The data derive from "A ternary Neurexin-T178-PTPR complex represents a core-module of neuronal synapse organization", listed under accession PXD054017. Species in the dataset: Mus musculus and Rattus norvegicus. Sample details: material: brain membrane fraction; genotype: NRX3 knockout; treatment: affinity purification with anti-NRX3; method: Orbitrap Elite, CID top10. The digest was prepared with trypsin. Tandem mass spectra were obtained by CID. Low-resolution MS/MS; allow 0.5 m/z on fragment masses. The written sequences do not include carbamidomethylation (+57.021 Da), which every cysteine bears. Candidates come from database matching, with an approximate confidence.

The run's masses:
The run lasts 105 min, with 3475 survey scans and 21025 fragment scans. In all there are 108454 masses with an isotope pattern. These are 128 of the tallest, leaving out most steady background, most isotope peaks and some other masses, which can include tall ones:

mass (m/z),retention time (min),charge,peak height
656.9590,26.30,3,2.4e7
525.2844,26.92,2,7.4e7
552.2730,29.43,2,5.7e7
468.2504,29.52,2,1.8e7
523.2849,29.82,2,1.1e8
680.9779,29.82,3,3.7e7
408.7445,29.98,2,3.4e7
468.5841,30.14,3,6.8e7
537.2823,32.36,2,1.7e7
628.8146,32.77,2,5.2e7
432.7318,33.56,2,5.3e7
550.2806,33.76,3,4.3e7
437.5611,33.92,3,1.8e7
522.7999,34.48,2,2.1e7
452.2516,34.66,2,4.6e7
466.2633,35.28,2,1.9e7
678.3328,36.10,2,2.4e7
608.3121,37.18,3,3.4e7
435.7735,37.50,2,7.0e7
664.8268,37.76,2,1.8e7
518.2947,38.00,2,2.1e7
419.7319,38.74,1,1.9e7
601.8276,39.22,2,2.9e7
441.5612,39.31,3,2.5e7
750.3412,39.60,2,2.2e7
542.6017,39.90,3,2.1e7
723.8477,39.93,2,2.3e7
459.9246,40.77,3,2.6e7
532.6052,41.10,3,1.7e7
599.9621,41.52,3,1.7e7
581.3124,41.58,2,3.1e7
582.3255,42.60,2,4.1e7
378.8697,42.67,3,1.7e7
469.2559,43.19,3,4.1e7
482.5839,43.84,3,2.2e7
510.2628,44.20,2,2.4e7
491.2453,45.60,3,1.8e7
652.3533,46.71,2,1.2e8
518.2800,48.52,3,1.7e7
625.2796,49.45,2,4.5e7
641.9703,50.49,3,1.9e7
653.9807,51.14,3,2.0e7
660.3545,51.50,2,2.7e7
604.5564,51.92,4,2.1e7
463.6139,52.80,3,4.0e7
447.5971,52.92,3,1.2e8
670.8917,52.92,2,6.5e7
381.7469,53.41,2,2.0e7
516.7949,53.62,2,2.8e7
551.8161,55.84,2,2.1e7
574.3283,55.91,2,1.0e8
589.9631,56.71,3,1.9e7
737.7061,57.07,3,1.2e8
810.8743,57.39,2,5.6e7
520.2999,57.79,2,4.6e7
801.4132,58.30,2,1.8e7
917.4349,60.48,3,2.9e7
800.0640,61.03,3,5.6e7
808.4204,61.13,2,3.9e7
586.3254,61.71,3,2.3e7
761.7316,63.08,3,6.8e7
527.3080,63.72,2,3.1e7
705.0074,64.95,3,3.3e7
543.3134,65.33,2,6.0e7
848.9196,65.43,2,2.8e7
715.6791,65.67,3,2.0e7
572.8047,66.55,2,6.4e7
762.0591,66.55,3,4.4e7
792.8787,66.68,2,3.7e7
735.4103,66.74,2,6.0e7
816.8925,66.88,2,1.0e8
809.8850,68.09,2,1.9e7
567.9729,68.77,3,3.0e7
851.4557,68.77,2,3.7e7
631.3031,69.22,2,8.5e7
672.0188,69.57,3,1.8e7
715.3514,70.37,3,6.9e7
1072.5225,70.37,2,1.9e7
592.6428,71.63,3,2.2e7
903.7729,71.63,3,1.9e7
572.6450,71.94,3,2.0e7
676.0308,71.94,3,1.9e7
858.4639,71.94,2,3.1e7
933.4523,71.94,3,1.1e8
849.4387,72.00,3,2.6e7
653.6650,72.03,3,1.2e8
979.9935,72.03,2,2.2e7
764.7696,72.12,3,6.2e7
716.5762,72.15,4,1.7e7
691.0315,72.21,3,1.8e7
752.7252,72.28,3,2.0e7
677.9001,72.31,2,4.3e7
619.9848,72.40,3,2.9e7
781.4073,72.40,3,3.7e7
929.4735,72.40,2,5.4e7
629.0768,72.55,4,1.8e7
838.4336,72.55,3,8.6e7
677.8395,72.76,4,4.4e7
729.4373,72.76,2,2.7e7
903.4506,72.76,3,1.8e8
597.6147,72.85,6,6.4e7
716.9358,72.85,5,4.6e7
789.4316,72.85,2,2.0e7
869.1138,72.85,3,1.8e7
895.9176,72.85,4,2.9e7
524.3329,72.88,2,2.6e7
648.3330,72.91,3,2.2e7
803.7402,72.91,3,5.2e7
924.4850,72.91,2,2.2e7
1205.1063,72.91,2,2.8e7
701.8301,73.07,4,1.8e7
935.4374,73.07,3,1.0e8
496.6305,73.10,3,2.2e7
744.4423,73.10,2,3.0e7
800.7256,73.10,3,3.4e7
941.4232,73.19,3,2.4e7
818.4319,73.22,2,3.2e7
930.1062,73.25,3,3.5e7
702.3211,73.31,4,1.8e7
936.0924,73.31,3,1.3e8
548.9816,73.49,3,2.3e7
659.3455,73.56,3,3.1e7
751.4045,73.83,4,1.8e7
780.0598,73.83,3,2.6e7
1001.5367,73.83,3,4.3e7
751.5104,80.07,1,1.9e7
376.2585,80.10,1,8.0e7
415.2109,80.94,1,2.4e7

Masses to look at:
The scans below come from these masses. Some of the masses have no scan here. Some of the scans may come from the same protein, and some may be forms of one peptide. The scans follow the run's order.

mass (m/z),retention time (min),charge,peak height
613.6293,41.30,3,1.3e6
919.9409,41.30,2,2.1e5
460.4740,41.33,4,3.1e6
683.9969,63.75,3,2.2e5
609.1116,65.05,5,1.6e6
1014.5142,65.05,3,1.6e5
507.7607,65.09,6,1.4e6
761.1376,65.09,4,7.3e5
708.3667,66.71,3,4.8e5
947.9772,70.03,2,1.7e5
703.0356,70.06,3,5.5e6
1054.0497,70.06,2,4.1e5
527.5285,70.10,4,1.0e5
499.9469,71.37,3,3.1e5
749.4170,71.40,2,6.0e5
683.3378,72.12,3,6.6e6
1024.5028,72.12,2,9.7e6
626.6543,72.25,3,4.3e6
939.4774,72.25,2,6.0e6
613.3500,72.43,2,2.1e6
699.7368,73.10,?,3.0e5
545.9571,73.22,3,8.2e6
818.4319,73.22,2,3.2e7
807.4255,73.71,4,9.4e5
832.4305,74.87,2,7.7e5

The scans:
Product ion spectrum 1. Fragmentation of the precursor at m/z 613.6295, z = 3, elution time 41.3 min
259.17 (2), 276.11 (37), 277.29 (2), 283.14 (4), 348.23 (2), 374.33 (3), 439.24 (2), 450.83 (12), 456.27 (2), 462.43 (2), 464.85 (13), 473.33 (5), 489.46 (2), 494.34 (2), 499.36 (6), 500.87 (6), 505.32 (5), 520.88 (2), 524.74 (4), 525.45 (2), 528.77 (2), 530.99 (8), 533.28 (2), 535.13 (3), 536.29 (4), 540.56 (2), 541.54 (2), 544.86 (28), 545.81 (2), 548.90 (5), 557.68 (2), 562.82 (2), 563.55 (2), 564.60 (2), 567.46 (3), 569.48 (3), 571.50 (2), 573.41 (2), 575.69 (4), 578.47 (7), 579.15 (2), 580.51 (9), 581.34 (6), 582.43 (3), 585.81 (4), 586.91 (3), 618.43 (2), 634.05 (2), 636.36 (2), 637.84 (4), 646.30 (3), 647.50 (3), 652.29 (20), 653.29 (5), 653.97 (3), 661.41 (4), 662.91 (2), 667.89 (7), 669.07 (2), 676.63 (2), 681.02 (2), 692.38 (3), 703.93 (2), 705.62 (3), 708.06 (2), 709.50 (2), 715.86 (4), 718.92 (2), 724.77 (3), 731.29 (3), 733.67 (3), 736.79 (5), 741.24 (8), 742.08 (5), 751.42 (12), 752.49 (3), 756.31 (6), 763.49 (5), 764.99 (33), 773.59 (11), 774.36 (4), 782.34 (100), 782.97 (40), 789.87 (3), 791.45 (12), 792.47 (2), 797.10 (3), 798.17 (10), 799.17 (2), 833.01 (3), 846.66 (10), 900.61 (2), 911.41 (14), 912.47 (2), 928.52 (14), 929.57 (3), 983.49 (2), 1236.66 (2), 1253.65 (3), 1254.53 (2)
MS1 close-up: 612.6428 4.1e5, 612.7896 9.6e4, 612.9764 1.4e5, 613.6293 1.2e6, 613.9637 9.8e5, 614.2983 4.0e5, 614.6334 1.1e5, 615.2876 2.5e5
Assignments: y2+ at 276.11; a2+ at 283.14; b7++ at 464.85; y4+ at 505.32; y8++ at 524.74; b8++ at 544.86; y5+ at 652.29; y5+ 13C at 653.29; b10++ at 667.89; y11++ at 708.06; y6+ at 751.42; y6+ 13C at 752.49; y12++ at 764.99; b12-H2O++ at 773.59; b12++ at 782.34; b6+ at 791.45; b6+ 13C at 792.47; b13++ at 833.01; y13++ at 846.66; y7+ at 911.41; y7+ 13C at 912.47; b7+ at 928.52; b7+ 13C at 929.57
Rank 1: FYNRPLHCVFNDTR 99%

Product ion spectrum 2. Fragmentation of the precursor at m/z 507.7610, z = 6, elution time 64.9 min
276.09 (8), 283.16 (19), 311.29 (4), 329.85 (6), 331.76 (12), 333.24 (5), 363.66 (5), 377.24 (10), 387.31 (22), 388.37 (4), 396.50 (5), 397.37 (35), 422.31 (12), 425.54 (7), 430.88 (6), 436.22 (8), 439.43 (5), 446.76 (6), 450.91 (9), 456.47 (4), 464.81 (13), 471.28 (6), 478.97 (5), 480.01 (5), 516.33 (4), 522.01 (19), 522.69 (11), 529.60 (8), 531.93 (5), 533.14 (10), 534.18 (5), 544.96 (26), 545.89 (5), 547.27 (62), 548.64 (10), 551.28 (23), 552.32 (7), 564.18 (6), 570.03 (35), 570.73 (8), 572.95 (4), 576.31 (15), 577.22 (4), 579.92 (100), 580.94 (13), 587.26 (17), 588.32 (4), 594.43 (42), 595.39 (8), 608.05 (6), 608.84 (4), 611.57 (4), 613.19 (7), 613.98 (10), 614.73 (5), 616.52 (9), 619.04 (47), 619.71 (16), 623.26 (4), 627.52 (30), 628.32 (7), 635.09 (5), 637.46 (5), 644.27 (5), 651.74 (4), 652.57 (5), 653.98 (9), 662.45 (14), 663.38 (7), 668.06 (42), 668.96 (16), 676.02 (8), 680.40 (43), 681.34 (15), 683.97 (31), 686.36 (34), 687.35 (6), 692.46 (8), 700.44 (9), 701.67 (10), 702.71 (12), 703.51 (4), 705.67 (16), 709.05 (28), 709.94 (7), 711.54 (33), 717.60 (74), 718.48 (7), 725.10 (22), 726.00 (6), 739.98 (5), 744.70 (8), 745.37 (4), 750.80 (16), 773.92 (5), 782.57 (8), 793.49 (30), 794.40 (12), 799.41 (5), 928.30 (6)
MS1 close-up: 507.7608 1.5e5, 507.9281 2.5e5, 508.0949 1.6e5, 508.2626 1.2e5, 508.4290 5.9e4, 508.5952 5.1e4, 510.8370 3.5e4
Compared with scan 1, this peptide measures about 1202.66 Da heavier. Recurring here: scan 1's b7++, b8++, b10++ and b12++.
Assignments: a2+ at 283.16; b2+ at 311.29; y6++ or a3+ at 397.37; y3+ at 422.31; b7++ at 464.81; b8++ at 544.96; y4+ at 551.28; y4+ 13C at 552.32; y14+++ at 570.03; b9++ at 594.43; y15+++ at 619.04; y5-H2O+ at 662.45; b10++ at 668.06; y5+ at 680.40; y5+ 13C at 681.34; b16+++ at 683.97; y17+++ at 705.67; b17+++ at 717.60; b11++ at 725.10; b12++ at 782.57; y6+ at 793.49; y6+ 13C at 794.40
Rank 1: FYNRPLHCVFNDTRLDTVLEEFKK 99%

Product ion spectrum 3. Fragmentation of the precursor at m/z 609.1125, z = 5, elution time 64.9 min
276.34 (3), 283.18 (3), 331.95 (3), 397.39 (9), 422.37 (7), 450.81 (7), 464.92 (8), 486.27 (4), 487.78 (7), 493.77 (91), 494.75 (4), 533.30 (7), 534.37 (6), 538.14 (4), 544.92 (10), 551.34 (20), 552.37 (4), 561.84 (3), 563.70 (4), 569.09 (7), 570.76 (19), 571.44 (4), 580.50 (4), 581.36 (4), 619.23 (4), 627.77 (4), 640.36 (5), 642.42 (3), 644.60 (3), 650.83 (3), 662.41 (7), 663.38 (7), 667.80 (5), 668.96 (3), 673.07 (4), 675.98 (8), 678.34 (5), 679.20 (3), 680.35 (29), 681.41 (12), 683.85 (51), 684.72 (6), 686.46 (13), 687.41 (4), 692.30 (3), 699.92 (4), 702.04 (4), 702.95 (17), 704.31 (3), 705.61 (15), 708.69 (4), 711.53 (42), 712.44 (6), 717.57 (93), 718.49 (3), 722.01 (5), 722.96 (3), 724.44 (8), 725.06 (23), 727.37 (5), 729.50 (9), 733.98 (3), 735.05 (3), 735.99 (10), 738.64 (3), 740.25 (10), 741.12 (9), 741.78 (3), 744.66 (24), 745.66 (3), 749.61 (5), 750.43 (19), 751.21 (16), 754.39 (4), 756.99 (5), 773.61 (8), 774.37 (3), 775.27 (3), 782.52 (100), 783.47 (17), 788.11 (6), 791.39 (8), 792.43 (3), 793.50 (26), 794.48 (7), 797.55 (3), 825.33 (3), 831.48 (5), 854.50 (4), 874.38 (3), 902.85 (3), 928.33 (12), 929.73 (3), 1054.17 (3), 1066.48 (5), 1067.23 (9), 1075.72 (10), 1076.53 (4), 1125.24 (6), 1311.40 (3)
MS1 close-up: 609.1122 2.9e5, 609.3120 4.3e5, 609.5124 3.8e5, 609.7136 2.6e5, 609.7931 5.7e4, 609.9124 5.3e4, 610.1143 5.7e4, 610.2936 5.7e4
The same neutral mass as scan 2, at another charge and at about the same time. The peaks in common include scan 2's b12++, b16+++, b17+++, y3+, y4+, y5+, y6+ and y17+++.
Assignments: a2+ at 283.18; y6++ or a3+ at 397.39; y3+ at 422.37; b7++ at 464.92; y12+++ at 493.77; b8++ at 544.92; y4+ at 551.34; y4+ 13C at 552.37; b4+ at 581.36; b5+ at 678.34; y5+ at 680.35; y5+ 13C at 681.41; b16+++ at 683.85; y17+++ at 705.61; b17-H2O+++ at 711.53; b17+++ at 717.57; b11++ at 725.06; y12++ at 740.25; b18+++ at 750.43; b12++ at 782.52; b6+ at 791.39; b6+ 13C at 792.43; y6+ at 793.50; y6+ 13C at 794.48; y13++ at 797.55; y14++ at 854.50; b7+ or y15++ at 928.33; b17++ at 1075.72
Rank 1: FYNRPLHCVFNDTRLDTVLEEFKK 99%

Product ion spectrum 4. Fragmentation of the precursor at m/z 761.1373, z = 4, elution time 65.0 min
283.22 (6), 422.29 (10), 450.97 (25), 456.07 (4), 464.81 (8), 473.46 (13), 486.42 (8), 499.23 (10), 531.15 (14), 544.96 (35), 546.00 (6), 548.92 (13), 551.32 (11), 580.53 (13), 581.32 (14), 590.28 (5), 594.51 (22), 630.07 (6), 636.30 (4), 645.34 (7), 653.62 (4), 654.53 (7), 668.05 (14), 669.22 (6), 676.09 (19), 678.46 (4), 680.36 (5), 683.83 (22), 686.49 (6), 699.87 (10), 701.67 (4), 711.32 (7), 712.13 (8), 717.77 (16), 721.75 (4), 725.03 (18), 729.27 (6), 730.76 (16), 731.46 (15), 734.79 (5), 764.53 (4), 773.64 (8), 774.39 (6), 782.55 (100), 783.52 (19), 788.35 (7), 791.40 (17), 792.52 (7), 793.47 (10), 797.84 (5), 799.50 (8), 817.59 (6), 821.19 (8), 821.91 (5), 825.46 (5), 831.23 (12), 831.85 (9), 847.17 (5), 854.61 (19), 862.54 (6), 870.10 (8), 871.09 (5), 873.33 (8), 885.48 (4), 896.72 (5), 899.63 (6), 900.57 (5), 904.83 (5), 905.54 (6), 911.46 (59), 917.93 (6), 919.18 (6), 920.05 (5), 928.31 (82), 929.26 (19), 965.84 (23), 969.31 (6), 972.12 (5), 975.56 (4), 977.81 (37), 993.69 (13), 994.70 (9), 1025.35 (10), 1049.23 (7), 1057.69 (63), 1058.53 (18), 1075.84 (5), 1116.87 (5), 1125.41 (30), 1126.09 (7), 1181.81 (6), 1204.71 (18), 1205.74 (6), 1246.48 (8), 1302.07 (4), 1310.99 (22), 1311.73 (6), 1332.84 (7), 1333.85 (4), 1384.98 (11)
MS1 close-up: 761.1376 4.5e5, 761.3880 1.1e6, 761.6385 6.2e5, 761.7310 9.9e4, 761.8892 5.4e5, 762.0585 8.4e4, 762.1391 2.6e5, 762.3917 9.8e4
The same neutral mass as scan 2, at another charge and at about the same time. The peaks in common include scan 2's b10++, b11++, b12++, b16+++, y3+, y4+, y5+ and y6+.
Assignments: a2+ at 283.22; y3+ at 422.29; b7++ at 464.81; b8++ at 544.96; y4+ at 551.32; b4+ at 581.32; b9++ at 594.51; b10++ at 668.05; b5+ at 678.46; y5+ at 680.36; b16+++ at 683.83; b11++ at 725.03; b12++ at 782.55; b6+ at 791.40; b6+ 13C at 792.52; y6+ at 793.47; b20+++ at 831.23; y14++ at 854.61; y21+++ at 873.33; y15++ or b7+ at 928.31; y23+++ or b23+++ at 965.84; y8-H2O+ at 975.56; y16++ at 977.81; y8+ at 993.69; y8+ 13C at 994.70; b16++ at 1025.35; y17++ at 1057.69; b18++ at 1125.41; y18++ at 1126.09; b19++ at 1181.81; y10-NH3+ at 1204.71; y10-NH3+ 13C at 1205.74; b20++ at 1246.48; b21++ at 1310.99
Rank 1: FYNRPLHCVFNDTRLDTVLEEFKK 99%

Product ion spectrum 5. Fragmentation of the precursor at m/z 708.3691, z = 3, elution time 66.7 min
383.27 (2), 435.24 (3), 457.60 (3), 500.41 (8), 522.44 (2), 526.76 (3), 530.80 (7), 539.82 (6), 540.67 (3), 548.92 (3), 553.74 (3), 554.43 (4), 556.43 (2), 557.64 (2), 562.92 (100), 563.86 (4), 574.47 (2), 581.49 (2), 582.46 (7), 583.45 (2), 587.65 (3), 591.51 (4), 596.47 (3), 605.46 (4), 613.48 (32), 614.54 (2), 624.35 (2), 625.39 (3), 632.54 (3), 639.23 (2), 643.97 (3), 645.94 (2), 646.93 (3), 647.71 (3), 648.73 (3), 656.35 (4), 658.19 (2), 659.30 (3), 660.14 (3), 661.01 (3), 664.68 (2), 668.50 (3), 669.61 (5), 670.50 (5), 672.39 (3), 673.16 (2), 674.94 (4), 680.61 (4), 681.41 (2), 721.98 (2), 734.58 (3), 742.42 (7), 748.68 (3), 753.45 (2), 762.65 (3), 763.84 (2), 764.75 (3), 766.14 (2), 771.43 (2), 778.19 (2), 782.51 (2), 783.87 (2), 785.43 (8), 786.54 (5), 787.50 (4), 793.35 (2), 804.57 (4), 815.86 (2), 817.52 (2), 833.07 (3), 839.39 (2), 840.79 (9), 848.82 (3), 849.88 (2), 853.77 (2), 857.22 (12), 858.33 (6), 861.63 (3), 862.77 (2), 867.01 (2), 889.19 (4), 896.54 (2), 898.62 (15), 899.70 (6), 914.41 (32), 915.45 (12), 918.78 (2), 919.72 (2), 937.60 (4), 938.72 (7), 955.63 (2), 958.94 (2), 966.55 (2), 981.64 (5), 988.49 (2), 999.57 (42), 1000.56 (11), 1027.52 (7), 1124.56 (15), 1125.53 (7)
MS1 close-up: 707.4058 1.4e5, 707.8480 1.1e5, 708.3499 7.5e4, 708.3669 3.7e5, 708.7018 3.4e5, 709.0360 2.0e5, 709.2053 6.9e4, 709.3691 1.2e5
Assignments: y3+ at 435.24; y9++ at 562.92; y10++ at 613.48; y5+ at 742.42; b7+ at 785.43; b7+ 13C at 786.54; y6+ at 857.22; y6+ 13C at 858.33; b8+ at 898.62; b8+ 13C at 899.70; y7+ at 914.41; y7+ 13C at 915.45; b9+ at 999.57; b9+ 13C at 1000.56; y8+ at 1027.52; y9+ at 1124.56; y9+ 13C at 1125.53
Rank 1: TKVVEEVLTPLGDCFM[Oxidation]LR 99%

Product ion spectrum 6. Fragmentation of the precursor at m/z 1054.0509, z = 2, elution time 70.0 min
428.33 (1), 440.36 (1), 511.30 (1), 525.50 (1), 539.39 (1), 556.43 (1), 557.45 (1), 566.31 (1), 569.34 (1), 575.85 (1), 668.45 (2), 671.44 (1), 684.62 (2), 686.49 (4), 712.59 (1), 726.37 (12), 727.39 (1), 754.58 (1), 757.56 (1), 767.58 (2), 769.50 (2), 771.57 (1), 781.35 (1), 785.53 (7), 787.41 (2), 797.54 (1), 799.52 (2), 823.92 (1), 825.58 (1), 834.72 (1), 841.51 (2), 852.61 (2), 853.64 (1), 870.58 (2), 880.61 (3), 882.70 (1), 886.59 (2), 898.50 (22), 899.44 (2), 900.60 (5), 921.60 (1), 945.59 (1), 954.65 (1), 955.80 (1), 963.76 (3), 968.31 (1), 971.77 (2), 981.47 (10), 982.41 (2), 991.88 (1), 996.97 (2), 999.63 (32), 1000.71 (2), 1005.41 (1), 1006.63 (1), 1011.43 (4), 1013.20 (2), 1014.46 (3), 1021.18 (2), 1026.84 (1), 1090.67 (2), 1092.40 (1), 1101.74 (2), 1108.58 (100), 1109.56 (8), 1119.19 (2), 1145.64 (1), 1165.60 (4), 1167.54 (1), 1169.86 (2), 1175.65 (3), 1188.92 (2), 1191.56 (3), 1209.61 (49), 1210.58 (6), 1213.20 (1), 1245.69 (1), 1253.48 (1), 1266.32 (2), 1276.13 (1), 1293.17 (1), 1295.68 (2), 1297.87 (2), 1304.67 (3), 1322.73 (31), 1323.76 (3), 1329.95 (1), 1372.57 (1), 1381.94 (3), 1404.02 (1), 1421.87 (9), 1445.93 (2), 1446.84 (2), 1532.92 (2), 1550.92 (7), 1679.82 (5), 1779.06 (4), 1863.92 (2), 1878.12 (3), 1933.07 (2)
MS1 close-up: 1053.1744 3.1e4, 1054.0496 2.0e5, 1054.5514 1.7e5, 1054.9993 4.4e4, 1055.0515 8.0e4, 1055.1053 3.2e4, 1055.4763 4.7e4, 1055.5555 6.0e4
Relative to scan 5, this peptide measures about 16.00 Da lighter. The peaks in common include scan 5's b7+ and b9+. Shifted by that mass: scan 5's y5+ to 726.37, y8+ to 1011.43, y9+ to 1108.58.
Assignments: b6-H2O+ at 668.45; b6+ at 686.49; y5+ at 726.37; y5+ 13C at 727.39; b7-H2O+ at 767.58; b7+ at 785.53; a8+ at 870.58; b8-H2O+ at 880.61; y7+ or b8+ at 898.50; a9+ at 971.77; b9-H2O+ at 981.47; b9-H2O+ 13C at 982.41; b9+ at 999.63; b9+ 13C at 1000.71; y8+ at 1011.43; y9+ at 1108.58; y9+ 13C at 1109.56; y10-H2O+ at 1191.56; y10+ at 1209.61; y10+ 13C at 1210.58; y11-H2O+ at 1304.67; y11+ at 1322.73; y11+ 13C at 1323.76; b13+ at 1381.94; y12+ at 1421.87; y13+ at 1550.92; y14+ at 1679.82; y15+ at 1779.06; y16+ at 1878.12
Rank 1: TKVVEEVLTPLGDCFMLR 99%

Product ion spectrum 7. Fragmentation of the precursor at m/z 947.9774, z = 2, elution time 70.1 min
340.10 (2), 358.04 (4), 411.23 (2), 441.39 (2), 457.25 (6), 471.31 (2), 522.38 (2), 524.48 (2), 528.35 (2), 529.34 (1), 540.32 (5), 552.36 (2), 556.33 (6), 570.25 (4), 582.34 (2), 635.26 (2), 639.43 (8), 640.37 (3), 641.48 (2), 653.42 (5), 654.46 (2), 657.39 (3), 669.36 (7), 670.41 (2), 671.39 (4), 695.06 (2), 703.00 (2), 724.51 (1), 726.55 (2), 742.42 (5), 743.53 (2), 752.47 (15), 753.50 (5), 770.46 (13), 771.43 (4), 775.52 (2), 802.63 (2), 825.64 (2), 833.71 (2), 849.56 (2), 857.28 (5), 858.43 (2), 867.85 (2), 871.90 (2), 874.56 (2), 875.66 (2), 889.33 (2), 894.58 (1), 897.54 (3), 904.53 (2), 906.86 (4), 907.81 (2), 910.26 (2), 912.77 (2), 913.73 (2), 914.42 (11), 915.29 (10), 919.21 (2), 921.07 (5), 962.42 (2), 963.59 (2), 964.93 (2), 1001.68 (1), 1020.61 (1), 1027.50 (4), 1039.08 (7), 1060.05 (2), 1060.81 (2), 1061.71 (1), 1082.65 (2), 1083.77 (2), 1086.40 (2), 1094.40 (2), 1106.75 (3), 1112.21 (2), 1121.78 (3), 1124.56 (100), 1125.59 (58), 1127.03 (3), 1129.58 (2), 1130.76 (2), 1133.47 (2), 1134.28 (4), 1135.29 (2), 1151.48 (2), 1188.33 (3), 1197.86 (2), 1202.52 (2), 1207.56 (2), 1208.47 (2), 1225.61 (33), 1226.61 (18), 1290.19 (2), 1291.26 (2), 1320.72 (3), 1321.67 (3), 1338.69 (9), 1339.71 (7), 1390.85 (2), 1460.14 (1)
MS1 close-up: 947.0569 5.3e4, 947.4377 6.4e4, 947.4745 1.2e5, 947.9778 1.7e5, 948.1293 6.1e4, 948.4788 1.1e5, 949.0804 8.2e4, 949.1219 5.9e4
Assignments: b4+ at 457.25; a5+ at 528.35; b5+ at 556.33; b6+ at 669.36; b6+ 13C at 670.41; b7-H2O+ at 752.47; b7-H2O+ 13C at 753.50; b7+ at 770.46; b7+ 13C at 771.43; b8-H2O+ at 849.56; y6+ at 857.28; y6+ 13C at 858.43; y7+ at 914.42; y8+ at 1027.50; y9+ at 1124.56; y9+ 13C at 1125.59; y10-H2O+ at 1207.56; y10-H2O+ 13C at 1208.47; y10+ at 1225.61; y10+ 13C at 1226.61; y11-H2O+ at 1320.72; y11+ at 1338.69; y11+ 13C at 1339.71
Rank 1: VVEEVLTPLGDCFM[Oxidation]LR picked at isotope +1 99%

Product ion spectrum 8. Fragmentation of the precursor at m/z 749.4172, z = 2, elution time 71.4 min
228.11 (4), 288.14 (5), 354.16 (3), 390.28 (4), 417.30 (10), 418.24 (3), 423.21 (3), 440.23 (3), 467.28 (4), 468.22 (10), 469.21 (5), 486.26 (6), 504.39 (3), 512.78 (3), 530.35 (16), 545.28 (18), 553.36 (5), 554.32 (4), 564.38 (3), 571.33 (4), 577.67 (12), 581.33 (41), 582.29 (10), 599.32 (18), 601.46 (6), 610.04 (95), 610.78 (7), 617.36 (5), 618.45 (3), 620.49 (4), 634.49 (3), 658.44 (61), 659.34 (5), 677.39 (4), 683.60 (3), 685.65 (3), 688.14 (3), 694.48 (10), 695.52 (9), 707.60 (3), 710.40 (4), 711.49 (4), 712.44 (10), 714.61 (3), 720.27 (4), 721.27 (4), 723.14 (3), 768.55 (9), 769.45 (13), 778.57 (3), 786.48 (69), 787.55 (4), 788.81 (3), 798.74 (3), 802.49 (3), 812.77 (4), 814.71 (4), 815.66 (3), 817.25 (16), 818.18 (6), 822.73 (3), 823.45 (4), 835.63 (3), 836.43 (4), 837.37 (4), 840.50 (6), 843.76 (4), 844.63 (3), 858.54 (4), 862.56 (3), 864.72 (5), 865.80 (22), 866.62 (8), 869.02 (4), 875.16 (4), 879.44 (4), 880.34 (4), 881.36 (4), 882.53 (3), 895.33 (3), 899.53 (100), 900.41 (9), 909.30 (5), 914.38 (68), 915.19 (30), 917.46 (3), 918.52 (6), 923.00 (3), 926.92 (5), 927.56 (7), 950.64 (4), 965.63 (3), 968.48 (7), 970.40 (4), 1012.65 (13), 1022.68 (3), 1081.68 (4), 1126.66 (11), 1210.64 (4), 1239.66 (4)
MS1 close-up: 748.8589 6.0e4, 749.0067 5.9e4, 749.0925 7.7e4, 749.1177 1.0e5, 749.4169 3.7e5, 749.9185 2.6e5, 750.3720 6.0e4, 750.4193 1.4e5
Assignments: y2+ at 288.14; b3-H2O+ at 354.16; y3+ at 417.30; y3+ 13C at 418.24; b4-H2O+ at 468.22; b4+ at 486.26; y4+ at 530.35; a5+ at 571.33; b5-H2O+ at 581.33; b5+ at 599.32; y5+ at 601.46; y6+ at 658.44; y6+ 13C at 659.34; b6-H2O+ at 694.48; b6+ at 712.44; y7-H2O+ at 768.55; y7-NH3+ at 769.45; y7+ at 786.48; y7+ 13C at 787.55; b7-NH3+ at 823.45; b7+ at 840.50; b8-H2O+ at 879.44; y8+ at 899.53; y8+ 13C at 900.41; b9+ at 968.48; y9+ at 1012.65; b10+ at 1081.68; y10+ at 1126.66; b11+ at 1210.64
Rank 1: EELNIIQGALELR 99%

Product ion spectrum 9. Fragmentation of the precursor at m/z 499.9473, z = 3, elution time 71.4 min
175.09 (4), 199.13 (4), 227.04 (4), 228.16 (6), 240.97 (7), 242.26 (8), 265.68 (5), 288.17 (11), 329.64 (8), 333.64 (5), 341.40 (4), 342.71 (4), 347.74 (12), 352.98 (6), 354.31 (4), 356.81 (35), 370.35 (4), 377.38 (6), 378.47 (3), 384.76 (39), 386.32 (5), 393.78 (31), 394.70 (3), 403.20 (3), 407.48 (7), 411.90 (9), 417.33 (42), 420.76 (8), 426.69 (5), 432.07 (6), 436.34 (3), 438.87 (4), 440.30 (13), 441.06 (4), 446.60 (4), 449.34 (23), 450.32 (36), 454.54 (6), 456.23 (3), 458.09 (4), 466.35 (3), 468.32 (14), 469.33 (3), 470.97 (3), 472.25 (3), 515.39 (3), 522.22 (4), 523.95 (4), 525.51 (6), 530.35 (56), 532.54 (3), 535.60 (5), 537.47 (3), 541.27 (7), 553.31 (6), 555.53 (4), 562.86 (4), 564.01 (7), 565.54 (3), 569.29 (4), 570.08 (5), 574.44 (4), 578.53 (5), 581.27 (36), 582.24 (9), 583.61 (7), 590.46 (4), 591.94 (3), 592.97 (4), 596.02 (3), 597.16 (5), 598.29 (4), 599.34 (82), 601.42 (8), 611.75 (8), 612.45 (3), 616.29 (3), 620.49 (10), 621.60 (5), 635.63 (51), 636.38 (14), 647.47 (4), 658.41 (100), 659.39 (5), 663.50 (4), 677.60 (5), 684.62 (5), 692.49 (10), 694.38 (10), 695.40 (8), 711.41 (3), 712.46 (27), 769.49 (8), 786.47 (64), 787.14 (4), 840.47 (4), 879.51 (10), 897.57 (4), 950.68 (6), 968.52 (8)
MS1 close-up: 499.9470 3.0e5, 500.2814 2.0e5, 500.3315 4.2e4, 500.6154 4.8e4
Same neutral mass as scan 8, in a different charge state and at about the same time. Shared peaks include scan 8's b7+, b9+, y2+, y3+, y4+, y5+, y6+ and y7+.
Assignments: y1+ at 175.09; y2+ at 288.17; b6-H2O++ at 347.74; b6++ at 356.81; y7-H2O++ at 384.76; y7++ at 393.78; b7-H2O++ at 411.90; y3+ at 417.33; b8-H2O++ at 440.30; b8++ at 449.34; y8++ at 450.32; b4-H2O+ at 468.32; b4-H2O+ 13C at 469.33; y4+ at 530.35; b5-H2O+ at 581.27; b5-H2O+ 13C at 582.24; b5+ at 599.34; y5+ at 601.42; y11++ at 620.49; y6+ at 658.41; y6+ 13C at 659.39; b6-H2O+ at 694.38; b6+ at 712.46; y7+ at 786.47; b7+ at 840.47; b8-H2O+ at 879.51; b8+ at 897.57; b9+ at 968.52
Rank 1: EELNIIQGALELR 99%

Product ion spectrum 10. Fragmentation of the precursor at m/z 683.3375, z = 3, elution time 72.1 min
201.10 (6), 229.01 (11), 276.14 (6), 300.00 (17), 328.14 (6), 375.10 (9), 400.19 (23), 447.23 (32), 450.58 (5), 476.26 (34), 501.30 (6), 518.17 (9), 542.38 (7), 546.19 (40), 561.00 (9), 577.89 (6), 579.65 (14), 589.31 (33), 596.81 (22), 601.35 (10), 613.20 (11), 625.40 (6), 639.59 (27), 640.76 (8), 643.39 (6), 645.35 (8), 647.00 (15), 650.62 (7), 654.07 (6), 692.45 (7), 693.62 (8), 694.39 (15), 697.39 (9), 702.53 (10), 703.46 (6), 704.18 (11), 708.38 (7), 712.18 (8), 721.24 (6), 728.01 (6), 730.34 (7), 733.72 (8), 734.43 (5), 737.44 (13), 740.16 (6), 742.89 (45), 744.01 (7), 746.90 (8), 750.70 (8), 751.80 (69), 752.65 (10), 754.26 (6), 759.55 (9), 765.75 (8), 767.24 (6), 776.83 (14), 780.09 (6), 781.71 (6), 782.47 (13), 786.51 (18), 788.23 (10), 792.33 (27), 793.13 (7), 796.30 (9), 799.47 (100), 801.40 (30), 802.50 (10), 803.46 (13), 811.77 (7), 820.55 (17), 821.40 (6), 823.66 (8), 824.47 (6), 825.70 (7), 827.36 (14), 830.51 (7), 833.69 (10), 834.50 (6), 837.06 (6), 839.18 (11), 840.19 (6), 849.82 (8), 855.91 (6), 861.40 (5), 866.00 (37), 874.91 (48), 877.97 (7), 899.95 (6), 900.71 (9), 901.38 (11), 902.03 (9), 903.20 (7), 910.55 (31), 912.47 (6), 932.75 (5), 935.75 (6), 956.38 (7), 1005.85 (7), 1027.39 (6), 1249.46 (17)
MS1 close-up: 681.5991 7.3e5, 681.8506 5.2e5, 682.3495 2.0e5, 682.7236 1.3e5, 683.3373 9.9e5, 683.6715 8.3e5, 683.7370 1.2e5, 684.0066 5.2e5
Assignments: a2+ at 201.10; b2+ at 229.01; y2+ at 276.14; b3+ at 300.00; y3+ at 375.10; y7++ at 400.19; b4+ at 447.23; y4+ at 476.26; b5+ at 546.19; y5+ at 589.31; b11++ at 625.40; y12++ at 694.39; y6+ at 702.53; y13-H2O++ at 742.89; y13++ at 751.80; y7-NH3+ at 782.47; y14-H2O++ at 792.33; y7+ at 799.47; y14++ at 801.40; y15-H2O++ at 866.00; y15++ at 874.91; y16-H2O++ at 901.38; y16++ at 910.55; b11+ at 1249.46
Rank 1: DLAFVDPDDCTPLLTVTR 99%

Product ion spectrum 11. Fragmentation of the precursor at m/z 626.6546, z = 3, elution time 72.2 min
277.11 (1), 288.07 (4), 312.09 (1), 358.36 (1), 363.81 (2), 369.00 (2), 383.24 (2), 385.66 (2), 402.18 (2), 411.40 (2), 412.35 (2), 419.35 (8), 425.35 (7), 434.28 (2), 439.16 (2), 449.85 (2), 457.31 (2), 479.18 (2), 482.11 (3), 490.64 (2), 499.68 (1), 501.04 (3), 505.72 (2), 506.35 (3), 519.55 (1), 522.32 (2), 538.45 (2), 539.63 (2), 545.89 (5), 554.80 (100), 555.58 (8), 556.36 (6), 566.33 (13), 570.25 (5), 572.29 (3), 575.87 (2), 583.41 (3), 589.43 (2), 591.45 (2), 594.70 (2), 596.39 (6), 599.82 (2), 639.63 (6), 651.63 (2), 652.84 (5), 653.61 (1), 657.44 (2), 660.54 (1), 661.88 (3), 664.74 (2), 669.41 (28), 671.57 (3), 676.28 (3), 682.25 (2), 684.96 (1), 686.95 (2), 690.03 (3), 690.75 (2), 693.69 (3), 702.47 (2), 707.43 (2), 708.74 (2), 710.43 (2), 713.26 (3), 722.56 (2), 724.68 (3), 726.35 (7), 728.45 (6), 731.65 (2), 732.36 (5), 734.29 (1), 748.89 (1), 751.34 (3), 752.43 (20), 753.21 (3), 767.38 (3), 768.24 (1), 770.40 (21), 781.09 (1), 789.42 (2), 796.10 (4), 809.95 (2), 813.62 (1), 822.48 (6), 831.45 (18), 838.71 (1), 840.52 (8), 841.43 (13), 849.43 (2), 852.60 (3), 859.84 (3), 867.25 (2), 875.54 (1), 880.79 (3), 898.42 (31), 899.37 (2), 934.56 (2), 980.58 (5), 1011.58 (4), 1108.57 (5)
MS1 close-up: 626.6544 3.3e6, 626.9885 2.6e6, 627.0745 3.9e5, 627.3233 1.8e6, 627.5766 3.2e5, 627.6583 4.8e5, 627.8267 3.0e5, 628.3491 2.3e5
Against scan 6, the neutral mass is about 229.15 Da lighter. Shared peaks include scan 6's y5+, y8+ and y9+. Shifted by that mass: scan 6's b6+ to 457.31 (b4+ here), b9+ to 770.40 (b7+ here).
Assignments: y3+ at 419.35; b4+ at 457.31; y8++ at 506.35; y9++ at 554.80; y4+ at 566.33; y11++ at 661.88; b6+ at 669.41; y5+ at 726.35; b7-H2O+ at 752.43; b7+ at 770.40; y14-H2O++ at 831.45; y14++ at 840.52; y6+ at 841.43; y7+ at 898.42; y7+ 13C at 899.37; b9+ at 980.58; y8+ at 1011.58; y9+ at 1108.57
Rank 1: VVEEVLTPLGDCFMLR 99%

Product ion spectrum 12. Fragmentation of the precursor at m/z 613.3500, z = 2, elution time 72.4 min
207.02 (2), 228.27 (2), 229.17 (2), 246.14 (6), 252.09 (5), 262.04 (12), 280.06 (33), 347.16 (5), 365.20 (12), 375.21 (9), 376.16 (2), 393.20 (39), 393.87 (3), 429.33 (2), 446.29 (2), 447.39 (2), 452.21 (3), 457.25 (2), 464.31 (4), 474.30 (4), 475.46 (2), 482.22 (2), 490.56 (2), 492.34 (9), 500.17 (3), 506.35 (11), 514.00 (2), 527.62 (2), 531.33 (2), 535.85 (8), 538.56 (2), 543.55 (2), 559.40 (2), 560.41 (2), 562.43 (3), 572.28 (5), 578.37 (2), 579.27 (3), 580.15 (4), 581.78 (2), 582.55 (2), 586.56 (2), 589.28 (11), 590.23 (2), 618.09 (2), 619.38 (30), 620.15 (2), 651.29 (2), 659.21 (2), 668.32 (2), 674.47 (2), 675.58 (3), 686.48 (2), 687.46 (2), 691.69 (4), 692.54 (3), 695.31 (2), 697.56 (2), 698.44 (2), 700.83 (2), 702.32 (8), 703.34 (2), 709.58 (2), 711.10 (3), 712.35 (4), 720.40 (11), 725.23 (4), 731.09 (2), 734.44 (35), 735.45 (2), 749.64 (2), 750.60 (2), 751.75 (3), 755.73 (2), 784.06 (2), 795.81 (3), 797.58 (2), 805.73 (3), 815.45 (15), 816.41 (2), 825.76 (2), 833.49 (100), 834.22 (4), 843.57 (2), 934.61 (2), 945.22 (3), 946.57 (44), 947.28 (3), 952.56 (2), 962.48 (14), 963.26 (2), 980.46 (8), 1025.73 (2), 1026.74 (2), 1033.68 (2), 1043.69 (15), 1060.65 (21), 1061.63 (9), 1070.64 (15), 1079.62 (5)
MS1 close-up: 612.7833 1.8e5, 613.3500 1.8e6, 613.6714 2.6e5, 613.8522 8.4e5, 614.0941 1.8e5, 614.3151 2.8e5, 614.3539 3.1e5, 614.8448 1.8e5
Assignments: y2+ at 246.14; a2+ at 252.09; b2-H2O+ at 262.04; b2+ at 280.06; a3+ at 365.20; b3-H2O+ or y3-H2O+ at 375.21; y3+ or b3+ at 393.20; a4+ at 464.31; b4+ at 492.34; y4+ at 506.35; a5+ at 579.27; b5-H2O+ at 589.28; y5+ at 619.38; b6-H2O+ at 702.32; b6+ at 720.40; y6+ at 734.44; y6+ 13C at 735.45; b7-H2O+ or y7-H2O+ at 815.45; y7+ at 833.49; y8+ at 946.57; a8+ at 952.56; b8-H2O+ at 962.48; b8+ at 980.46; y9-NH3+ at 1043.69; y9+ at 1060.65; y9+ 13C at 1061.63; b9+ at 1079.62
Rank 1: [Formyl]-HNIVDILFVK 85%

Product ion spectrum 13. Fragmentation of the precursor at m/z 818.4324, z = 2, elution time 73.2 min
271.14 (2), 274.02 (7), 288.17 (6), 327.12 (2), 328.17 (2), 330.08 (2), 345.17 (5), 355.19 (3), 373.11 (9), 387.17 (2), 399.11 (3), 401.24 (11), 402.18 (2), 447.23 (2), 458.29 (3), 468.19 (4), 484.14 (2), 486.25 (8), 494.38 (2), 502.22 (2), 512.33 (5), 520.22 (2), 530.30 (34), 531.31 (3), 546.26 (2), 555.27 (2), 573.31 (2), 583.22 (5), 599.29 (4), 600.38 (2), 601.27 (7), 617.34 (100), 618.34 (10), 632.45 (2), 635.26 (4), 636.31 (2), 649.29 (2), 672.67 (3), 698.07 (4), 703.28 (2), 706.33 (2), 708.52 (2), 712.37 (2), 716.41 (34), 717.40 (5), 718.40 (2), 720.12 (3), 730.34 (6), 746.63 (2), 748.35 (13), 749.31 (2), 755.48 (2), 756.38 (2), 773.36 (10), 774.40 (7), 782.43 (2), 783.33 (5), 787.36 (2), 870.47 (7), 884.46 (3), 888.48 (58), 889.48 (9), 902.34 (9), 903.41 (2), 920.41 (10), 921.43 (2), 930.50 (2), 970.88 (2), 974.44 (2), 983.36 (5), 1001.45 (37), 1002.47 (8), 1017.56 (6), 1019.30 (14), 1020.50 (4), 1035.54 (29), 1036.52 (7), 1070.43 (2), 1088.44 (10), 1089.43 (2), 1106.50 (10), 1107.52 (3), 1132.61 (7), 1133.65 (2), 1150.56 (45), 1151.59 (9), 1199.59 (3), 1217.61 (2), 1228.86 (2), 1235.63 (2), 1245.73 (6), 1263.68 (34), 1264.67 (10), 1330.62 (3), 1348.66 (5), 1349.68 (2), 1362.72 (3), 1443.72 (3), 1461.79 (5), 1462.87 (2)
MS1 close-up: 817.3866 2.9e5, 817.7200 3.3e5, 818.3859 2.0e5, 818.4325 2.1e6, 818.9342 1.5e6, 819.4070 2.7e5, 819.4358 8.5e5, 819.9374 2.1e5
Assignments: b3+ at 274.02; y2+ at 288.17; a4+ at 345.17; b4-H2O+ at 355.19; b4+ at 373.11; y3+ at 401.24; y3+ 13C at 402.18; a5+ at 458.29; b5-H2O+ at 468.19; b5+ at 486.25; y4-H2O+ at 512.33; y4+ at 530.30; y4+ 13C at 531.31; a6+ at 573.31; b6-H2O+ at 583.22; y5-H2O+ at 599.29; b6+ at 601.27; y5+ at 617.34; y5+ 13C at 618.34; y6+ at 716.41; b7-H2O+ at 730.34; b7+ at 748.35; b7+ 13C at 749.31; y8-H2O+ at 870.47; y8+ at 888.48; y8+ 13C at 889.48; b9-H2O+ at 902.34; b9-H2O+ 13C at 903.41; b9+ at 920.41; b9+ 13C at 921.43; b10-H2O+ at 1001.45; b10-H2O+ 13C at 1002.47; y9-H2O+ at 1017.56; b10+ at 1019.30; y9+ at 1035.54; y9+ 13C at 1036.52; b11-H2O+ at 1088.44; b11-H2O+ 13C at 1089.43; b11+ at 1106.50; b11+ 13C at 1107.52; y10-H2O+ at 1132.61; y10+ at 1150.56; y10+ 13C at 1151.59; b12-H2O+ at 1217.61; y11-H2O+ at 1245.73; y11+ at 1263.68; y11+ 13C at 1264.67; b13-H2O+ at 1330.62; b13+ at 1348.66; b13+ 13C at 1349.68; y12+ at 1362.72; b14-H2O+ at 1443.72; b14+ at 1461.79; b14+ 13C at 1462.87
Rank 1: SDAVLDFATVSEILR 98%

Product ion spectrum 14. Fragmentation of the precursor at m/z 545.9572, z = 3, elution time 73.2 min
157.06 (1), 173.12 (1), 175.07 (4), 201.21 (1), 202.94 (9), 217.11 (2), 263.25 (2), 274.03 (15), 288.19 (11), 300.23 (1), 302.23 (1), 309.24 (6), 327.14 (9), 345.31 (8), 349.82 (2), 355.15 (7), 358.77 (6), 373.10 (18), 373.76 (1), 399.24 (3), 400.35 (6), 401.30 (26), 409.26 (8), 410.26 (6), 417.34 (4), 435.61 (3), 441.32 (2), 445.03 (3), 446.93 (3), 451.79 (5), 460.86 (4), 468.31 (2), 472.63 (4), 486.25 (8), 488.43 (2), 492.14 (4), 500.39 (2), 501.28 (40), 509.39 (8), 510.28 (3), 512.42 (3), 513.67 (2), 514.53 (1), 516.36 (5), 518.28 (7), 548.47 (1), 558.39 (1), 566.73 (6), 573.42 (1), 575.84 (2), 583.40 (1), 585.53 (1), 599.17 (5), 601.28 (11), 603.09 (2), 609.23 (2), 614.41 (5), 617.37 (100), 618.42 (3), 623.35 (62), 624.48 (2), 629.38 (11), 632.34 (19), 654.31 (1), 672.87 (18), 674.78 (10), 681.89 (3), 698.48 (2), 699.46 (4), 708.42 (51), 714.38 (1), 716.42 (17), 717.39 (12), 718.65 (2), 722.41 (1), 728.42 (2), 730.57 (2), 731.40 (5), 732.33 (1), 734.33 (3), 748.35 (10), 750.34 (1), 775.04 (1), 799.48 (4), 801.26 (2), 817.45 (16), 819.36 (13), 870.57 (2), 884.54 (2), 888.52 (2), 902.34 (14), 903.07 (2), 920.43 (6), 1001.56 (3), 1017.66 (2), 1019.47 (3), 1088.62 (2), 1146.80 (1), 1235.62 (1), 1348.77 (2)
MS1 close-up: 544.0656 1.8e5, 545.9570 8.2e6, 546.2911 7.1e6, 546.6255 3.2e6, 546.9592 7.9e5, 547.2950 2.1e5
Same neutral mass as scan 13, in a different charge state and at about the same time. Recurring here: scan 13's b7+, b9+, b10+, y2+, y3+, y5+, y6+ and y8+.
Assignments: b2+ at 202.94; b3+ at 274.03; y2+ at 288.19; y5++ at 309.24; b4-H2O+ at 355.15; y6++ at 358.77; b4+ at 373.10; y7-H2O++ at 400.35; y3+ at 401.30; y7++ at 409.26; y8++ at 445.03; b9-H2O++ at 451.79; b9++ at 460.86; b5-H2O+ at 468.31; b5+ at 486.25; b10-H2O++ at 501.28; y9-H2O++ at 509.39; y9++ at 518.28; b6+ at 601.28; y5+ at 617.37; y11-H2O++ at 623.35; y11++ at 632.34; y12-H2O++ at 672.87; b13++ at 674.78; y12++ at 681.89; y6-H2O+ at 698.48; y6-NH3+ at 699.46; y13-H2O++ at 708.42; y6+ at 716.42; b14++ at 731.40; b7+ at 748.35; y7-H2O+ at 799.48; y7+ at 817.45; b8+ at 819.36; y8+ at 888.52; b9-H2O+ at 902.34; b9+ at 920.43; b10-H2O+ at 1001.56; b10+ at 1019.47; b12+ at 1235.62
Rank 1: SDAVLDFATVSEILR 99%

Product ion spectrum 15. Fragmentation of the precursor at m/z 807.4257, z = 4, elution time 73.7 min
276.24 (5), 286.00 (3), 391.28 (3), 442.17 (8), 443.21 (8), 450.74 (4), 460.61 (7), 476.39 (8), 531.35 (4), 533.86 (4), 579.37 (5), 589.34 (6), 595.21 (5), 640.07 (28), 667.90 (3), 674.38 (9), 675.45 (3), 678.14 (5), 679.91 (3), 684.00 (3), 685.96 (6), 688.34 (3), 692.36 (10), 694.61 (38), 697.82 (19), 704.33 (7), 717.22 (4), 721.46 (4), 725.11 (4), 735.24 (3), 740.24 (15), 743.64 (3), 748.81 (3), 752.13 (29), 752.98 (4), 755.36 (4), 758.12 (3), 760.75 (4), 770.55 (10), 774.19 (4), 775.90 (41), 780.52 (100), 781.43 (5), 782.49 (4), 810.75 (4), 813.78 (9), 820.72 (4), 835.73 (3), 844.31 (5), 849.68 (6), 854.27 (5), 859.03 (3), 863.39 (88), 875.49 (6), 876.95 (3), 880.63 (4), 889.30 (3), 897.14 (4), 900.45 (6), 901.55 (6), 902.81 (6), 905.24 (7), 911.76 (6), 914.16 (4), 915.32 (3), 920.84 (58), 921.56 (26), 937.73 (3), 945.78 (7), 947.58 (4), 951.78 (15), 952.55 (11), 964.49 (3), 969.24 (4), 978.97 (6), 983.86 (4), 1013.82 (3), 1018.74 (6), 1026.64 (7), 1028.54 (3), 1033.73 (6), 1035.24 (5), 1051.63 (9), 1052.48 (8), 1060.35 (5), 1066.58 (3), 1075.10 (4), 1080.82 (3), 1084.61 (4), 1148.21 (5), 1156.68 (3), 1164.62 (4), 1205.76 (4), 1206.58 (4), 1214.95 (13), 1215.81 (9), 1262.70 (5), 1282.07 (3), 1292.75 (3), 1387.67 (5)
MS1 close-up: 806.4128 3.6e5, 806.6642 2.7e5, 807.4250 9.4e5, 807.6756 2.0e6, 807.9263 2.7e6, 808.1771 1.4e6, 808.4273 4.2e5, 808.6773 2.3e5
Compared with scan 10, this peptide measures about 1178.68 Da heavier. The peaks in common include that scan's y2+, y4+, y5+, y12++ and y13++. Shifted by that mass, divided by the ion's charge: that scan's b11++ to 1214.95 (b21++ here).
Assignments: y2+ at 276.24; y4+ at 476.39; b5+ at 579.37; y5+ at 589.34; b6-H2O+ at 674.38; b6+ at 692.36; y12++ at 694.61; b13++ at 740.24; y13++ at 752.13; b14++ at 813.78; b15++ at 863.39; y8+ at 900.45; b16++ at 920.84; b25+++ at 951.78; b9+ at 1051.63; b21++ at 1214.95; y12+ at 1387.67
Rank 1: HNIVDILFVKDLAFVDPDDCTPLLTVTR 99%

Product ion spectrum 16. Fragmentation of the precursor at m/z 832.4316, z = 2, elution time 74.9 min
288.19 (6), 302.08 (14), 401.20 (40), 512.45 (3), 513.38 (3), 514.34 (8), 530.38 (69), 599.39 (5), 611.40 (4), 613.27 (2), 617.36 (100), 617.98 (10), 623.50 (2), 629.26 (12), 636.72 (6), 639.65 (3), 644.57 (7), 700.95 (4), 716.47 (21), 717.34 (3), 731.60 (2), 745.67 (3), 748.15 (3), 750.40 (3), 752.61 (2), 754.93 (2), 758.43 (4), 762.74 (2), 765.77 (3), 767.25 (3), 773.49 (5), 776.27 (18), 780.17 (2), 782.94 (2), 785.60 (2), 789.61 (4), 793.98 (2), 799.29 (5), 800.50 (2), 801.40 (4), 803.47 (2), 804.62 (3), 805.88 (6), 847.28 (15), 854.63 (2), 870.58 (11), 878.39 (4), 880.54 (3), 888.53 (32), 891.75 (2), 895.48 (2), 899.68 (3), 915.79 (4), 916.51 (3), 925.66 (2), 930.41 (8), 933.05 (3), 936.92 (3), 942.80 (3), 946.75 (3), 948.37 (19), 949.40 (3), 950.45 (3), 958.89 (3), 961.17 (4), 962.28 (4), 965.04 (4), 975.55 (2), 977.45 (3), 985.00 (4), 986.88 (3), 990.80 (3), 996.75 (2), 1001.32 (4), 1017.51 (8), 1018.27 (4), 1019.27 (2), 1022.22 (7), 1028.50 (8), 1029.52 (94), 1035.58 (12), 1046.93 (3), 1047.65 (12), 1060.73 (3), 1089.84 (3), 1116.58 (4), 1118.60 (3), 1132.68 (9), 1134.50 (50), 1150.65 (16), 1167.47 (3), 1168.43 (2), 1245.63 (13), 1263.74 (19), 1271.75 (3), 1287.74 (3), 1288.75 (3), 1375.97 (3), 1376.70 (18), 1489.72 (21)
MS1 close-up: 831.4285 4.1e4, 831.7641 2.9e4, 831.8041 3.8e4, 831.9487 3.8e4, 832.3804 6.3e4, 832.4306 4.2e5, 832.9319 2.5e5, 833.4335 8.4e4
Relative to scan 13, the neutral mass is about 28.00 Da heavier. Shared peaks include scan 13's y2+, y4+, y5+, y6+, y8+, y9+, y10+ and y11+. Moved by the same mass: that scan's b3+ to 302.08, b5+ to 514.34, b6+ to 629.26, b7+ to 776.27, b9+ to 948.37.
Assignments: y2+ at 288.19; b3+ at 302.08; b4+ or y3+ at 401.20; b5+ at 514.34; y4+ at 530.38; y5-H2O+ at 599.39; y5+ at 617.36; b6+ at 629.26; y6+ at 716.47; y6+ 13C at 717.34; b7-H2O+ at 758.43; b7+ at 776.27; b8+ at 847.28; y8-H2O+ at 870.58; y8+ at 888.53; b9-H2O+ at 930.41; b9+ at 948.37; b9+ 13C at 949.40; y9-H2O+ at 1017.51; b10-H2O+ at 1029.52; y9+ at 1035.58; b10+ at 1047.65; b11-H2O+ at 1116.58; y10-H2O+ at 1132.68; b11+ at 1134.50; y10+ at 1150.65; b12-H2O+ or y11-H2O+ at 1245.63; y11+ at 1263.74; b13+ at 1376.70; b14+ at 1489.72
Rank 1: [Formyl]-SDAVLDFATVSEILR 85%

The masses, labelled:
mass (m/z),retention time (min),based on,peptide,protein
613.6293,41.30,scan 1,FYNRPLHCVFNDTR,Cnnm1
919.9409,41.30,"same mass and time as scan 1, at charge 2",FYNRPLHCVFNDTR,Cnnm1
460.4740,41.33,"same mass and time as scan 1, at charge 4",FYNRPLHCVFNDTR,Cnnm1
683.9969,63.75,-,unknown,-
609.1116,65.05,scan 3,FYNRPLHCVFNDTRLDTVLEEFKK,Cnnm1
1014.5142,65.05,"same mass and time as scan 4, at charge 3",FYNRPLHCVFNDTRLDTVLEEFKK,Cnnm1
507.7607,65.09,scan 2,FYNRPLHCVFNDTRLDTVLEEFKK,Cnnm1
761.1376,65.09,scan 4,FYNRPLHCVFNDTRLDTVLEEFKK,Cnnm1
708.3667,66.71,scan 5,TKVVEEVLTPLGDCFM[Oxidation]LR,Cnnm1
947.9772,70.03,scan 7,VVEEVLTPLGDCFM[Oxidation]LR picked at isotope +1,Cnnm1
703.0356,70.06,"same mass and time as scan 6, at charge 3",TKVVEEVLTPLGDCFMLR,Cnnm1
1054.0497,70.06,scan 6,TKVVEEVLTPLGDCFMLR,Cnnm1
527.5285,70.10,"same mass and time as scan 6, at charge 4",TKVVEEVLTPLGDCFMLR,Cnnm1
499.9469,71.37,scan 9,EELNIIQGALELR,Cnnm1 (or a close relative)
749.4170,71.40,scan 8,EELNIIQGALELR,Cnnm1 (or a close relative)
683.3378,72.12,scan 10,DLAFVDPDDCTPLLTVTR,Cnnm1
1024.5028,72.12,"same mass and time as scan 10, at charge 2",DLAFVDPDDCTPLLTVTR,Cnnm1
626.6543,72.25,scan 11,VVEEVLTPLGDCFMLR,Cnnm1
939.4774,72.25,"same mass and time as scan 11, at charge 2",VVEEVLTPLGDCFMLR,Cnnm1
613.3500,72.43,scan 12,[Formyl]-HNIVDILFVK,Cnnm1
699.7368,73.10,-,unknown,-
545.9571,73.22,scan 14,SDAVLDFATVSEILR,Cnnm1
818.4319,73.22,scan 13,SDAVLDFATVSEILR,Cnnm1
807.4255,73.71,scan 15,HNIVDILFVKDLAFVDPDDCTPLLTVTR,Cnnm1
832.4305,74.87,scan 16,[Formyl]-SDAVLDFATVSEILR,Cnnm1

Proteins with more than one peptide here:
- Scans 1, 2, 3, 4, 5, 6, 7, 8, 9, 10, 11, 12, 13, 14, 15 and 16: 9 peptides of Metal transporter CNNM1 (Cnnm1, Q0GA42, Mus musculus). These scans cover residues 413-458 and 473-524 of its 951 residues. 1 of the peptides could also come from a close relative.